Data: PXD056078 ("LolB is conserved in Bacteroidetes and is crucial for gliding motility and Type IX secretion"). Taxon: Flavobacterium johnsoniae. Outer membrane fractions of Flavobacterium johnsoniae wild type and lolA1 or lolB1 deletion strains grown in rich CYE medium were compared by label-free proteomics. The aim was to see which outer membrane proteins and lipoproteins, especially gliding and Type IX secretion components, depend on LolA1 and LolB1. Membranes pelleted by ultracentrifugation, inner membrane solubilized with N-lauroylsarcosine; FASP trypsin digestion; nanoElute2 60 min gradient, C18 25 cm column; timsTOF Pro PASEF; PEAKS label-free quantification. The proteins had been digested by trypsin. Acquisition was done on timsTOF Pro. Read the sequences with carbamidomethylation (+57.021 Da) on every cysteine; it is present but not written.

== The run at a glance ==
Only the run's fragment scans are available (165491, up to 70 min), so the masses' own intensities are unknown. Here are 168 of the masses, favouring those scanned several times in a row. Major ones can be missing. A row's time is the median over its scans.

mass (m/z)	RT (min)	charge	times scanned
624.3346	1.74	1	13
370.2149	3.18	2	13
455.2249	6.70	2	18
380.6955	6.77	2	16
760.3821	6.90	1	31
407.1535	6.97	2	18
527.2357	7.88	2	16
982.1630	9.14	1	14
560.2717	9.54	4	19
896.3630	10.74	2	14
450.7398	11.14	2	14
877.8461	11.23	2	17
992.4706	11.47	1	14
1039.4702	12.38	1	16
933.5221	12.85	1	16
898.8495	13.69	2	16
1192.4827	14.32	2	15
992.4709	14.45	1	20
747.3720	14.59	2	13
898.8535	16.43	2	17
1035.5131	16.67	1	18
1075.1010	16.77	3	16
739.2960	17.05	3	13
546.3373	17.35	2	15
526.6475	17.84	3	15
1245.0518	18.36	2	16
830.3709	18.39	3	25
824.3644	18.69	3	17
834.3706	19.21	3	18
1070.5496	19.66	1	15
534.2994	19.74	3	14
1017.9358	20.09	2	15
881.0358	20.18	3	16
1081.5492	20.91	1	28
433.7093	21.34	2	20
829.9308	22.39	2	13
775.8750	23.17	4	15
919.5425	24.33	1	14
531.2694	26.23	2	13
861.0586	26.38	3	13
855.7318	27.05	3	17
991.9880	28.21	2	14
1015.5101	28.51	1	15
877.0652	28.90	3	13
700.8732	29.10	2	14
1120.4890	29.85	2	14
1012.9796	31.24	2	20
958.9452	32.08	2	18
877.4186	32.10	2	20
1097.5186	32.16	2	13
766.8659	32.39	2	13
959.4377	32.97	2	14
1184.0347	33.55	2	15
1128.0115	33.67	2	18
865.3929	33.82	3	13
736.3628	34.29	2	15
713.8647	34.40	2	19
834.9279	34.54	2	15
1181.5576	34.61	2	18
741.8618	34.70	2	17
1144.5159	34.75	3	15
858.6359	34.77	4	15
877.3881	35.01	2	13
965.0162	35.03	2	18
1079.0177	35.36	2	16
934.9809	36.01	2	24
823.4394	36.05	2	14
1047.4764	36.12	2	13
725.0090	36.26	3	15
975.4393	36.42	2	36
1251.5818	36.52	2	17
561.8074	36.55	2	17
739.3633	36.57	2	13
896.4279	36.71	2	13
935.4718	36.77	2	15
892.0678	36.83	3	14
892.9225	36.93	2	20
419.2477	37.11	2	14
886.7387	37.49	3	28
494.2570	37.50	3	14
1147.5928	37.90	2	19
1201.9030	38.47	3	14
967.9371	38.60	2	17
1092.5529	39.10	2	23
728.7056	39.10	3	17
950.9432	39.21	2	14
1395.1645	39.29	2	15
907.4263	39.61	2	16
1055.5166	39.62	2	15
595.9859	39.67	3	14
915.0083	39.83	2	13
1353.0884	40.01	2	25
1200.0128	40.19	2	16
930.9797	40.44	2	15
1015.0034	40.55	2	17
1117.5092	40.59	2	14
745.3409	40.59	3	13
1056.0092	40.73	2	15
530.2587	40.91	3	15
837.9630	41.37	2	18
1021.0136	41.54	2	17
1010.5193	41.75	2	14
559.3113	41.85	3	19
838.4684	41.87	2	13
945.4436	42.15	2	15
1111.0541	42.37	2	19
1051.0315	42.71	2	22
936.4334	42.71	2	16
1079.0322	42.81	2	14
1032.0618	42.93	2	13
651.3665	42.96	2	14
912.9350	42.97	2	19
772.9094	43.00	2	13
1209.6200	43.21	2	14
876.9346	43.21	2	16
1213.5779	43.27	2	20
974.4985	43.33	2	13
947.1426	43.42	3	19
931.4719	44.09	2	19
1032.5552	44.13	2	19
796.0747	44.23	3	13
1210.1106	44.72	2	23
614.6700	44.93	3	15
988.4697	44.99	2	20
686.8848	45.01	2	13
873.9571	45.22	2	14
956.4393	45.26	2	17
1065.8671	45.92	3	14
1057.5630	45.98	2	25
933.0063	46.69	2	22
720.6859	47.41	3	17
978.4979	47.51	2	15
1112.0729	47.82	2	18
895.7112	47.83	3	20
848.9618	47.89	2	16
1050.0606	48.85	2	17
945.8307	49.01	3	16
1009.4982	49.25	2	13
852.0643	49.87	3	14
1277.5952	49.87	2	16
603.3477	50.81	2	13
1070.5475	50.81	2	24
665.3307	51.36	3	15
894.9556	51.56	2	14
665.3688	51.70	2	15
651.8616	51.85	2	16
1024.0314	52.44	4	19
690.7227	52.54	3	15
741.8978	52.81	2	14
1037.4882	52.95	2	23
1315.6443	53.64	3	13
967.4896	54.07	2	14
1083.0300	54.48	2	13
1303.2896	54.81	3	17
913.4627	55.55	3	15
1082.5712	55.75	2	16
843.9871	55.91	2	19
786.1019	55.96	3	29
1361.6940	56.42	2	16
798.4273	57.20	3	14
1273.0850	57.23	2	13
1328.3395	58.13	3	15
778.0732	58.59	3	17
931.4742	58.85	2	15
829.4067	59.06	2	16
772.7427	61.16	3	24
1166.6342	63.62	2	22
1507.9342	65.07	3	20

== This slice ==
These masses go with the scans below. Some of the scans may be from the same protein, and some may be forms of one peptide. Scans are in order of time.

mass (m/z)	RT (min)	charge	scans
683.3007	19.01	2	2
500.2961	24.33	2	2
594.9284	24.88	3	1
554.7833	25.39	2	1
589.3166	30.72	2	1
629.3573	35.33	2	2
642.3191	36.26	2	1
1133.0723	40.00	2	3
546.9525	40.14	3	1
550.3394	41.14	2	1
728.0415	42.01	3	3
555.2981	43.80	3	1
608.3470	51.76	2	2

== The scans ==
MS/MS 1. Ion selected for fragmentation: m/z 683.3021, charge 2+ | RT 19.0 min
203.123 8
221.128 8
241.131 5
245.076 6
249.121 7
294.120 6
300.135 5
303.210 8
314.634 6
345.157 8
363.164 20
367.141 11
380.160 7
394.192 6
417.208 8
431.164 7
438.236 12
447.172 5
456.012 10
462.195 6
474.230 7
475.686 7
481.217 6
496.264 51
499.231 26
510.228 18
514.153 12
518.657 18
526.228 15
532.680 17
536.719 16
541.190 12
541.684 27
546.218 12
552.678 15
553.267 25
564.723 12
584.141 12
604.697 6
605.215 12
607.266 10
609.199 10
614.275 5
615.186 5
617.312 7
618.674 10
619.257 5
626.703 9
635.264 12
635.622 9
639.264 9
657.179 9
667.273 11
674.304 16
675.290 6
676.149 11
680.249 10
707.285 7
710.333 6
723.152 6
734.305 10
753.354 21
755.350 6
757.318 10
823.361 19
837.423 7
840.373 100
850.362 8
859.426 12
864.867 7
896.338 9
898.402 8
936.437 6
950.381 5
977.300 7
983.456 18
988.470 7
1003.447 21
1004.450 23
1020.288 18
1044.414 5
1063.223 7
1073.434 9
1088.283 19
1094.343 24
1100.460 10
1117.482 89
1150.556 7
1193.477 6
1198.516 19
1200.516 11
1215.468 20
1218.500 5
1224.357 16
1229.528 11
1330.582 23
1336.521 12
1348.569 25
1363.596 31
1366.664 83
Interpreted peaks: 438.236: y3, 553.267: y4, 753.354: y6, 840.373: y7, 1003.447: y8, 1117.482: y9, 249.121: b2, 363.164: b3, 526.228: b4, 823.361: y7-NH3, 1100.460: y9-NH3, 1200.516: y10-H2O, 345.157: b3-H2O, 667.273: b6-NH3, 1073.434: b9-H2O, 221.128: a2, 674.304: prec-H2O^2, 1004.450: y8+i
Sequences that fit: {"FTNYSAEDYQK": "almost certain, 99%"}
Source protein: Candidate alpha-glycosyltransferase Glycosyltransferase family 4 (Fjoh_0299, A5FN87)

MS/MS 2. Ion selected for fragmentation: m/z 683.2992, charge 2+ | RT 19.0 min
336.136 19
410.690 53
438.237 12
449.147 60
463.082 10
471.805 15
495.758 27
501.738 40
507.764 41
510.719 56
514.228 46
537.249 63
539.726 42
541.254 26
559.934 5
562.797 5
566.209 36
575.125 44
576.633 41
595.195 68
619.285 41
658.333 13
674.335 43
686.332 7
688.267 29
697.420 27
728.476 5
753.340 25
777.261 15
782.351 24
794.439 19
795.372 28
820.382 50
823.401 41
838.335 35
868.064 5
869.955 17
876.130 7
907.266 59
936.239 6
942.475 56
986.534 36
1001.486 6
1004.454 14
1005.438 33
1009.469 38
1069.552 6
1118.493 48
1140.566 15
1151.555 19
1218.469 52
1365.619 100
Interpreted peaks: 438.237: y3, 753.340: y6
Sequences that fit: {"FTNYSAEDYQK": "about even, 60%", "anything else": "about even, 40%"}
Source protein: Candidate alpha-glycosyltransferase Glycosyltransferase family 4 (Fjoh_0299, A5FN87), if the peptide is right

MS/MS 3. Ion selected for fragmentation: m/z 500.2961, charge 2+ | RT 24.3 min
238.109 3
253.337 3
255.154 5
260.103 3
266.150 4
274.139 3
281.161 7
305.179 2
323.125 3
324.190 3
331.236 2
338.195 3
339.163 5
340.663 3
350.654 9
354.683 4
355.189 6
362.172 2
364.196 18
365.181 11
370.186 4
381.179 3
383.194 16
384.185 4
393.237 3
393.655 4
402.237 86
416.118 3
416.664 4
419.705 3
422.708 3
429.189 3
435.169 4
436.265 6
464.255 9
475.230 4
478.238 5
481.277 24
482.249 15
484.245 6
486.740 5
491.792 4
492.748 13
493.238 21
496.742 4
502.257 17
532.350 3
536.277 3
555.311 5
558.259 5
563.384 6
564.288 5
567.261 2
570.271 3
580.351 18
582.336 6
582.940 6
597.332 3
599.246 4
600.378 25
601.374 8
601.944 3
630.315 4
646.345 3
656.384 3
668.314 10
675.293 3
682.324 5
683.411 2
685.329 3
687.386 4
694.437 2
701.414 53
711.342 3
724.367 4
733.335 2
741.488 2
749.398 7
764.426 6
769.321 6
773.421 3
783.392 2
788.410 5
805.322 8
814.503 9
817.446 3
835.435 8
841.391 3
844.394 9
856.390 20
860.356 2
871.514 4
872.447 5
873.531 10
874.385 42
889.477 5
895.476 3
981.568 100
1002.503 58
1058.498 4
Interpreted peaks: 305.179: y3, 402.237: y4, 600.378: y6, 701.414: y7, 814.503: y8, 871.514: y9, 436.265: y9^2, 683.411: y7-H2O, 281.161: b3-H2O, 383.194: b4-NH3, 481.277: b5-H2O, 580.351: b6-H2O, 764.426: b8-H2O
Sequences that fit: {"QGITVVPSAK": "almost certain, 99%"}
Source protein: Formate-dependent phosphoribosylglycinamide formyltransferase (purT, A5FJ49)

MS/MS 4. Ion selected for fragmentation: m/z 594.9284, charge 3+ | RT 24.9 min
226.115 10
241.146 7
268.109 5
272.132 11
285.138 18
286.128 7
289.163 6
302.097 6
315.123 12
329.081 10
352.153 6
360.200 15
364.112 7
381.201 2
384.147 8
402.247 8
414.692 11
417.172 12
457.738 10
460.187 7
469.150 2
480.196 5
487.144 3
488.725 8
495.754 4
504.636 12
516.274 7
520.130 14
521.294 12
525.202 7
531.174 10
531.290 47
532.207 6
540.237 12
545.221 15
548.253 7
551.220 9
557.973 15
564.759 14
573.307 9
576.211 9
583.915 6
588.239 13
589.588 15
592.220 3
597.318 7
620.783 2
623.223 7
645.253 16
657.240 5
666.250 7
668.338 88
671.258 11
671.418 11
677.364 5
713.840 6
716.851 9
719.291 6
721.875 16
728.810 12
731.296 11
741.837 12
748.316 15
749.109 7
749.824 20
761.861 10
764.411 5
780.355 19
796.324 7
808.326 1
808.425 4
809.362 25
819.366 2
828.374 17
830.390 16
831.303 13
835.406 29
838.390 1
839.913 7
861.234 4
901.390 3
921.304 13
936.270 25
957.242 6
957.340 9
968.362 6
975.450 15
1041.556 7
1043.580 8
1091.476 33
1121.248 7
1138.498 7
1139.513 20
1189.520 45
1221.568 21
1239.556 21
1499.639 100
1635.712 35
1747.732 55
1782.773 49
Interpreted peaks: 289.163: y2, 531.290: y4, 668.338: y5, 828.374: y6, 414.692: y6^2, 975.450: y7, 1138.498: y8, 1239.556: y9, 749.824: y12^2, 1635.712: y13, 285.138: b2, 645.253: b6, 808.326: b7, 272.132: y2-NH3, 1221.568: y9-H2O, 809.362: y13-H2O^2, 796.324: b13-NH3^2, 1782.773: prec
Sequences that fit: {"FHGSDTYFCHLENR": "almost certain, 99%"}
Source protein: Candidate alpha-glycosyltransferase Glycosyltransferase family 4 (Fjoh_0299, A5FN87)

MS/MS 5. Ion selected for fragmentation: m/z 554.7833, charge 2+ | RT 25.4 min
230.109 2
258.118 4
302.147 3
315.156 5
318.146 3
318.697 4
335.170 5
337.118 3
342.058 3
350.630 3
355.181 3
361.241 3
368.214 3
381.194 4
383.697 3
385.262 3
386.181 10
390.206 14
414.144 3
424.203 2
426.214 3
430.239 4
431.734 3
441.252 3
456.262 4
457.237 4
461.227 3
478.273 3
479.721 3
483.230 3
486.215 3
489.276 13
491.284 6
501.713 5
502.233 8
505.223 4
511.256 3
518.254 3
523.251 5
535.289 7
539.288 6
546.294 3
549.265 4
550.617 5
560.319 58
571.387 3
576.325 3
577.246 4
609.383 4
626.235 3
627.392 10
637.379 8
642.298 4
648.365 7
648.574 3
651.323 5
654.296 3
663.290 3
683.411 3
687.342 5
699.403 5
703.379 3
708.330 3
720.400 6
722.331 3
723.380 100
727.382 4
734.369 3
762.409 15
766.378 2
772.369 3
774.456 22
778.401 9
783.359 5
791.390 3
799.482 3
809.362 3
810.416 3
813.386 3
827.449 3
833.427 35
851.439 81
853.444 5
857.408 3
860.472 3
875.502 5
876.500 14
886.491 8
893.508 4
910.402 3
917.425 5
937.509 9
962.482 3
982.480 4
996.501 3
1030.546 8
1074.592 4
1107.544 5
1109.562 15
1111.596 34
Interpreted peaks: 390.206: y4, 489.276: y5, 560.319: y6, 723.380: y7, 851.439: y8, 426.214: y8^2, 386.181: b3, 302.147: y3-NH3, 833.427: y8-H2O, 772.369: b7-H2O, 917.425: b9-NH3
Sequences that fit: {"AWQYAVAGSR": "almost certain, 99%"}
Source protein: Formate-dependent phosphoribosylglycinamide formyltransferase (purT, A5FJ49)

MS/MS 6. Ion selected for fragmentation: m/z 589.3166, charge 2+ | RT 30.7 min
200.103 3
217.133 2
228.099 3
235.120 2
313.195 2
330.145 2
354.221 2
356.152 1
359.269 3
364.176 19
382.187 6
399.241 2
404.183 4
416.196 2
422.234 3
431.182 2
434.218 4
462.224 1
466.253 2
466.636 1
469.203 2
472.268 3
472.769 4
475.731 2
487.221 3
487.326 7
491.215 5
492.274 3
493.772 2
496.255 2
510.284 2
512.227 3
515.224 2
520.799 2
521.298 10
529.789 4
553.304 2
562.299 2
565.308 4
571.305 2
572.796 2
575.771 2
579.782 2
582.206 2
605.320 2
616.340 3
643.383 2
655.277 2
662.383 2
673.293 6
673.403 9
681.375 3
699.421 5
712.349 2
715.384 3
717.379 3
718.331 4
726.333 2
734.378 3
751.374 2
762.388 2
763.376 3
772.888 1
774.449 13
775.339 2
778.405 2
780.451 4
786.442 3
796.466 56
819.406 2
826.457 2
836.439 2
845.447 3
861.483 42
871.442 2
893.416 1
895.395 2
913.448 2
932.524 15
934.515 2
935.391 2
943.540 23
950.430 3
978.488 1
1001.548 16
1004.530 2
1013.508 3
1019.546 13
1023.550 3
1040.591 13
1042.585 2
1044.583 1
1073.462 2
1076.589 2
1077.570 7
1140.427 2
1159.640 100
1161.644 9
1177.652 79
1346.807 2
Interpreted peaks: 359.269: y3, 487.326: y4, 673.403: y5, 774.449: y6, 861.483: y7, 932.524: y8, 1019.546: y9, 510.284: y9^2, 1076.589: y10, 404.183: b5, 422.234: y7-H2O^2, 1001.548: y9-H2O, 529.789: y10-H2O^2, 228.099: b3-H2O, 487.221: b6-H2O, 673.293: b7-H2O, 1013.508: b10-H2O, 416.196: int TWQ
Sequences that fit: {"TGSASTWQLVK": "almost certain, 99%"}
Source protein: Candidate alpha-glycosyltransferase Glycosyltransferase family 4 (Fjoh_0299, A5FN87)

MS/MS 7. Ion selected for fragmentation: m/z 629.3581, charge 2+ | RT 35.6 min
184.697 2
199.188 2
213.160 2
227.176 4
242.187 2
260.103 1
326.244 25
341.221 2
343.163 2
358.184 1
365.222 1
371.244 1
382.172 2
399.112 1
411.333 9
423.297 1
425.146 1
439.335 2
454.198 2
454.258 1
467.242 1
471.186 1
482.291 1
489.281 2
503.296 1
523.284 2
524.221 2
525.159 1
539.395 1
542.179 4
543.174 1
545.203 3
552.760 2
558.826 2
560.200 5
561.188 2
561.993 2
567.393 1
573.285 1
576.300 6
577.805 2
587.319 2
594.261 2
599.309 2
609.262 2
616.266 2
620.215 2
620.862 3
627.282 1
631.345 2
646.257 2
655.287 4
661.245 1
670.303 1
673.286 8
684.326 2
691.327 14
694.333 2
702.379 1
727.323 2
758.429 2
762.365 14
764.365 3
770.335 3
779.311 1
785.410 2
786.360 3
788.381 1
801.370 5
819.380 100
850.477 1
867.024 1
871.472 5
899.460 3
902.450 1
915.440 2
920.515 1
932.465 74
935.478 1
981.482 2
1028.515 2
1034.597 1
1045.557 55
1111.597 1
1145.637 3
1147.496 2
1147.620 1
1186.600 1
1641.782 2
Interpreted peaks: 576.300: y5, 691.327: y6, 762.365: y7, 819.380: y8, 932.465: y9, 1045.557: y10, 523.284: y10^2, 213.160: b2, 326.244: b3, 439.335: b4, 567.393: b6, 1111.597: b11, 242.187: y2-H2O, 801.370: y8-H2O, 915.440: y9-NH3, 1028.515: y10-NH3, 981.482: b10-NH3, 411.333: a4, 539.395: a6, 227.176: int LI, 343.163: int NDI
Sequences that fit: {"LVLIGADSNDIK": "almost certain, 99%"}
Source protein: Candidate alpha-glycosyltransferase Glycosyltransferase family 4 (Fjoh_0299, A5FN87)

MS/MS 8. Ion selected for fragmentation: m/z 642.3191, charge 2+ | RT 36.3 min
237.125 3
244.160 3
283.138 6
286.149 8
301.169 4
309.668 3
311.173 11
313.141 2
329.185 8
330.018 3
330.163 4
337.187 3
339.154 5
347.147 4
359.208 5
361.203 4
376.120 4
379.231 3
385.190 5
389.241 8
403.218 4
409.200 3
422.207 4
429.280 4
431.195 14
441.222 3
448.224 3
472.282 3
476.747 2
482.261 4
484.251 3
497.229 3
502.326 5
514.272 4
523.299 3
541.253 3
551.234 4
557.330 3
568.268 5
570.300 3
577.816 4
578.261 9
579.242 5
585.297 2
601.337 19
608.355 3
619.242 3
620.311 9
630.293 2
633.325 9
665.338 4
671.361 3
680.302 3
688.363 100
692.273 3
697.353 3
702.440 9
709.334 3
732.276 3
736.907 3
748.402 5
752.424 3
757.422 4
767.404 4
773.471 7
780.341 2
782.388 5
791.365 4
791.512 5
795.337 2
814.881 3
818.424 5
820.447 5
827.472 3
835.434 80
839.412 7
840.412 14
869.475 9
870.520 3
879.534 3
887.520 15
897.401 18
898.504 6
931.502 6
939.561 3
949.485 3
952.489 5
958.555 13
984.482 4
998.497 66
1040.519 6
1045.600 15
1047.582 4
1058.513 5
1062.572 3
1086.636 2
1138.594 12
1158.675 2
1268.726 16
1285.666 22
Interpreted peaks: 359.208: y3, 472.282: y4, 601.337: y5, 301.169: y5^2, 688.363: y6, 835.434: y7, 998.497: y8, 431.195: b4-H2O, 578.261: b5-H2O
Sequences that fit: {"EGVYFSELSPR": "almost certain, 99%"}
Source protein: Formate-dependent phosphoribosylglycinamide formyltransferase (purT, A5FJ49)

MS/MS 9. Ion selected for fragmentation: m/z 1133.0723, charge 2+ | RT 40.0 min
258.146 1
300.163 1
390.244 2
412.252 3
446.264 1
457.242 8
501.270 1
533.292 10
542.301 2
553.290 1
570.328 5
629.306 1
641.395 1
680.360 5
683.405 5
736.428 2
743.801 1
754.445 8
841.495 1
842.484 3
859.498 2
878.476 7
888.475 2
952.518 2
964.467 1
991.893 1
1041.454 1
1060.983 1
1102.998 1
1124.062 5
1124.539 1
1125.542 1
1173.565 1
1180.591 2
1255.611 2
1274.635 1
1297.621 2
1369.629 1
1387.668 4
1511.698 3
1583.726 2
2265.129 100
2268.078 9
Interpreted peaks: 446.264: y4, 533.292: y5, 680.360: y6, 878.476: y8, 1180.591: y11, 1511.698: y14, 457.242: b6, 570.328: b7, 683.405: b8, 754.445: b9, 1387.668: b15, 258.146: y2-H2O, 736.428: b9-H2O, 952.518: b11-H2O, 1255.611: b14-H2O, 1124.062: prec-H2O^2, 1124.539: prec-NH3^2, 2265.129: prec
Sequences that fit: {"AGASAVILASEDSTNPTFSGIEK": "highly likely, 90%"}
Source protein: Formate-dependent phosphoribosylglycinamide formyltransferase (purT, A5FJ49)

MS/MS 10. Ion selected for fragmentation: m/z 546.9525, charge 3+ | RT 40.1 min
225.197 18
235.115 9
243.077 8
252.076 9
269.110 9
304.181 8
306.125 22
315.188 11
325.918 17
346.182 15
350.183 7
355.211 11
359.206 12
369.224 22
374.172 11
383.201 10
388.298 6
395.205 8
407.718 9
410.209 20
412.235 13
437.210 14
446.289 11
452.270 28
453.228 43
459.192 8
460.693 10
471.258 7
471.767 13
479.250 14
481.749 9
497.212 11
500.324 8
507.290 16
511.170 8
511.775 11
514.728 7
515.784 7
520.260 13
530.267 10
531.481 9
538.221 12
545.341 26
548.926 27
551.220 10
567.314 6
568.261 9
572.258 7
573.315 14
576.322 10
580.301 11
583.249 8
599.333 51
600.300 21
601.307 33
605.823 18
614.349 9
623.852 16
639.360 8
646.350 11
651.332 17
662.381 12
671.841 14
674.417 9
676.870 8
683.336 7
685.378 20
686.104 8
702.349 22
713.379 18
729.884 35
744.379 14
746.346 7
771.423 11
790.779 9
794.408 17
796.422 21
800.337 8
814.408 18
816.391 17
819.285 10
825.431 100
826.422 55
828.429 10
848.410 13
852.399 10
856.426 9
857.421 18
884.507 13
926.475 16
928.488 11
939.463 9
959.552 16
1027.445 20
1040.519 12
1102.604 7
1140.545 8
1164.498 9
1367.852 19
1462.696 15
Interpreted peaks: 355.211: y3, 452.270: y4, 599.333: y5, 825.431: y7, 926.475: y8, 269.110: b2, 453.228: b4, 600.300: b5, 713.379: b6, 407.718: b7^2, 1040.519: b9, 511.775: y9-NH3^2, 676.870: y12-H2O^2, 796.422: b7-H2O, 702.349: b12-H2O^2, 374.172: int PEF
Sequences that fit: {"MHIAFLTPEFPHAK": "almost certain, 99%"}
Source protein: Candidate alpha-glycosyltransferase Glycosyltransferase family 4 (Fjoh_0299, A5FN87)

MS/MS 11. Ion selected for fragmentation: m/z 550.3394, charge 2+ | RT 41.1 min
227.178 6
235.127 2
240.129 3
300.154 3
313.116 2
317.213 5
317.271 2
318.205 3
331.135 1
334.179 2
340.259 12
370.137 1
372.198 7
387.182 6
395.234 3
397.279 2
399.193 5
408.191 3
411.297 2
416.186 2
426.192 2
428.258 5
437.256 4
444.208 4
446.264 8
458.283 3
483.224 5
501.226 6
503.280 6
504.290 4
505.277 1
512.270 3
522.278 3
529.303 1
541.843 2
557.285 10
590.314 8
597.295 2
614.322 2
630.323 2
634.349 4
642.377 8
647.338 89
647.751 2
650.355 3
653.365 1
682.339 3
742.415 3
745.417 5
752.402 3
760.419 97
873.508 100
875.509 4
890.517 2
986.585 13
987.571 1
Interpreted peaks: 317.213: y3, 446.264: y4, 503.280: y5, 590.314: y6, 647.338: y7, 760.419: y8, 873.508: y9, 437.256: y9^2, 986.585: y10, 227.178: b2, 340.259: b3, 428.258: y4-H2O, 742.415: y8-H2O, 372.198: y8-NH3^2, 300.154: int GEL, 397.279: int LLLG
Sequences that fit: {"ILLLGSGELGK": "almost certain, 99%"}
Source protein: Formate-dependent phosphoribosylglycinamide formyltransferase (purT, A5FJ49)

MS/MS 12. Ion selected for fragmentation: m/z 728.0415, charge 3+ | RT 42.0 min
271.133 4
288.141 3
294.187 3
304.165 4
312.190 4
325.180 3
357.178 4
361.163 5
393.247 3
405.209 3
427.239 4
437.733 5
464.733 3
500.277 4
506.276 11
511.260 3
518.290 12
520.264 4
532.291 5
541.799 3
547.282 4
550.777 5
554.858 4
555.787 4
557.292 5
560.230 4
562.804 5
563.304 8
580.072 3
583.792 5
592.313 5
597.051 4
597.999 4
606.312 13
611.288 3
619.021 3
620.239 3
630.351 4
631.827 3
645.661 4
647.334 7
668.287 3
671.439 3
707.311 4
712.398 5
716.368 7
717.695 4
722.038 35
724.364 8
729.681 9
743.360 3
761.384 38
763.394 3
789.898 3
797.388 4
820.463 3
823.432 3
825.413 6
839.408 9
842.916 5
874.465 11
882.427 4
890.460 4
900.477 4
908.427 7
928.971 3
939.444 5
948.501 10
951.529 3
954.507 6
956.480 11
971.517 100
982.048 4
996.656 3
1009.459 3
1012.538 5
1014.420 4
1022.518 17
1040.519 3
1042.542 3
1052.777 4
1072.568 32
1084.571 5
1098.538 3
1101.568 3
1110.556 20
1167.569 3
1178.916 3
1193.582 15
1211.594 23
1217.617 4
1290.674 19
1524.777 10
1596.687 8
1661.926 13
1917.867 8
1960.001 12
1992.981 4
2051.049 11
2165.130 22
Interpreted peaks: 304.165: y2, 405.209: y3, 518.290: y4, 647.334: y5, 761.384: y6, 874.465: y7, 437.733: y7^2, 971.517: y8, 1072.568: y9, 2051.049: y19, 288.141: b3, 839.408: b8, 520.264: b10^2, 1110.556: b11, 555.787: b11^2, 1211.594: b12, 606.312: b12^2, 500.277: y4-H2O, 743.360: y6-H2O, 954.507: y8-NH3, 563.304: y10-H2O^2, 789.898: y14-NH3^2, 908.427: b9-H2O, 511.260: b10-H2O^2, 1193.582: b12-H2O, 1290.674: b13-H2O, 722.038: prec-H2O^3, 312.190: int TPI, 357.178: int INE
Sequences that fit: {"MGVVLSHDSLATPINEITER": "almost certain, 99%"}
Source protein: Formate-dependent phosphoribosylglycinamide formyltransferase (purT, A5FJ49)

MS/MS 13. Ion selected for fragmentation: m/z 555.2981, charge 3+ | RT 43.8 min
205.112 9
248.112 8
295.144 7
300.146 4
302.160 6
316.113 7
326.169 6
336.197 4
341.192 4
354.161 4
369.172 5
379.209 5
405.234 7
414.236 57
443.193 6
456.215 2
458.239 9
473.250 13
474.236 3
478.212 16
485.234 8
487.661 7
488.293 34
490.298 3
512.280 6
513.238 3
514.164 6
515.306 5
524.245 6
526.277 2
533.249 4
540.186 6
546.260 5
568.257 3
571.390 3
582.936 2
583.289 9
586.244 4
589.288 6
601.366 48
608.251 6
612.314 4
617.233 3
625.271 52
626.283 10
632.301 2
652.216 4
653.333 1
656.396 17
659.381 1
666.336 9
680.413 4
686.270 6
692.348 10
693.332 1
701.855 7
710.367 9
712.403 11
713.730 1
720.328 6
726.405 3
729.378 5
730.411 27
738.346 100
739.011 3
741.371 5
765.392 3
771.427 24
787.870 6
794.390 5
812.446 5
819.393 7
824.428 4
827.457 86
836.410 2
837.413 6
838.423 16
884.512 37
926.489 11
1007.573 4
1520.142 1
Interpreted peaks: 601.366: y5, 730.411: y6, 827.457: y7, 414.236: y7^2, 478.212: b4, 625.271: b5, 738.346: b6, 837.413: b7, 653.333: b11^2, 712.403: y6-H2O, 405.234: y7-H2O^2, 248.112: b2-H2O, 608.251: b5-NH3, 326.169: int VPE
Sequences that fit: {"HQPDFIVPEIEAIR": "almost certain, 99%"}
Source protein: Formate-dependent phosphoribosylglycinamide formyltransferase (purT, A5FJ49)

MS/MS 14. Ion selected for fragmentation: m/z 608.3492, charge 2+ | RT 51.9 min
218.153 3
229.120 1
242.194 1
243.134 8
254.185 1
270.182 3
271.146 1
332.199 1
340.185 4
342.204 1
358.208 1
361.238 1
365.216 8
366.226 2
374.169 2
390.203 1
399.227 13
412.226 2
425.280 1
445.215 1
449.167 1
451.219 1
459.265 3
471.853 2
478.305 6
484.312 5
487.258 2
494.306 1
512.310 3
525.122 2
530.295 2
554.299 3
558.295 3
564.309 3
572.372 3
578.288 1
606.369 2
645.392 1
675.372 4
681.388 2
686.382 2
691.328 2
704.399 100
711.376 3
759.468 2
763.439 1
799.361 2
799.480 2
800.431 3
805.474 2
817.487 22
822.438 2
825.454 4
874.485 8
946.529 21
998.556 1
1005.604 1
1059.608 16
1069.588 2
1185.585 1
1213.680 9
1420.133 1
Interpreted peaks: 218.153: y2, 365.216: y3, 478.305: y4, 704.399: y6, 817.487: y7, 946.529: y8, 1059.608: y9, 270.182: b3, 399.227: b4, 512.310: b5, 998.556: b9, 1069.588: b10, 686.382: y6-H2O, 799.480: y7-H2O, 494.306: b5-H2O, 484.312: a5, 243.134: int LE, 332.199: int IFA, 340.185: int ELP, 342.204: int VLE, 390.203: int EIF, 487.258: int PEIF, 558.295: int PEIFA
Sequences that fit: {"GVLELPEIFAK": "almost certain, 99%"}
Source protein: Candidate alpha-glycosyltransferase Glycosyltransferase family 4 (Fjoh_0299, A5FN87)

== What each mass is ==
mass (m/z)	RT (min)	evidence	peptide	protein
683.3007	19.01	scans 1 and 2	FTNYSAEDYQK	Candidate alpha-glycosyltransferase Glycosyltransferase family 4 (A5FN87)
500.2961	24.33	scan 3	QGITVVPSAK	purT
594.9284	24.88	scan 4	FHGSDTYFCHLENR	Candidate alpha-glycosyltransferase Glycosyltransferase family 4 (A5FN87)
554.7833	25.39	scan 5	AWQYAVAGSR	purT
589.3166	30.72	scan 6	TGSASTWQLVK	Candidate alpha-glycosyltransferase Glycosyltransferase family 4 (A5FN87)
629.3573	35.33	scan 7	LVLIGADSNDIK	Candidate alpha-glycosyltransferase Glycosyltransferase family 4 (A5FN87)
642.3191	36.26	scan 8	EGVYFSELSPR	purT
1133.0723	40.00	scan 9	AGASAVILASEDSTNPTFSGIEK	purT
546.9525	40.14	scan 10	MHIAFLTPEFPHAK	Candidate alpha-glycosyltransferase Glycosyltransferase family 4 (A5FN87)
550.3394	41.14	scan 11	ILLLGSGELGK	purT
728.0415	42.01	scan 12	MGVVLSHDSLATPINEITER	purT
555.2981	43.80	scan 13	HQPDFIVPEIEAIR	purT
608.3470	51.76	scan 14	GVLELPEIFAK	Candidate alpha-glycosyltransferase Glycosyltransferase family 4 (A5FN87)

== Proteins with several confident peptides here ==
- Scans 1, 4, 6, 7, 10 and 14: 6 peptides of Candidate alpha-glycosyltransferase Glycosyltransferase family 4 (Fjoh_0299, A5FN87). These scans cover residues 1-14, 117-130, 184-194, 208-218 and 228-250 of its 384 residues. Scan 2 may belong here too.
- Scans 3, 5, 8, 9, 11, 12 and 13: 7 peptides of Formate-dependent phosphoribosylglycinamide formyltransferase (purT, A5FJ49). These scans cover residues 3-13, 62-75, 85-94, 165-174, 262-272, 310-332 and 355-374 of its 385 residues.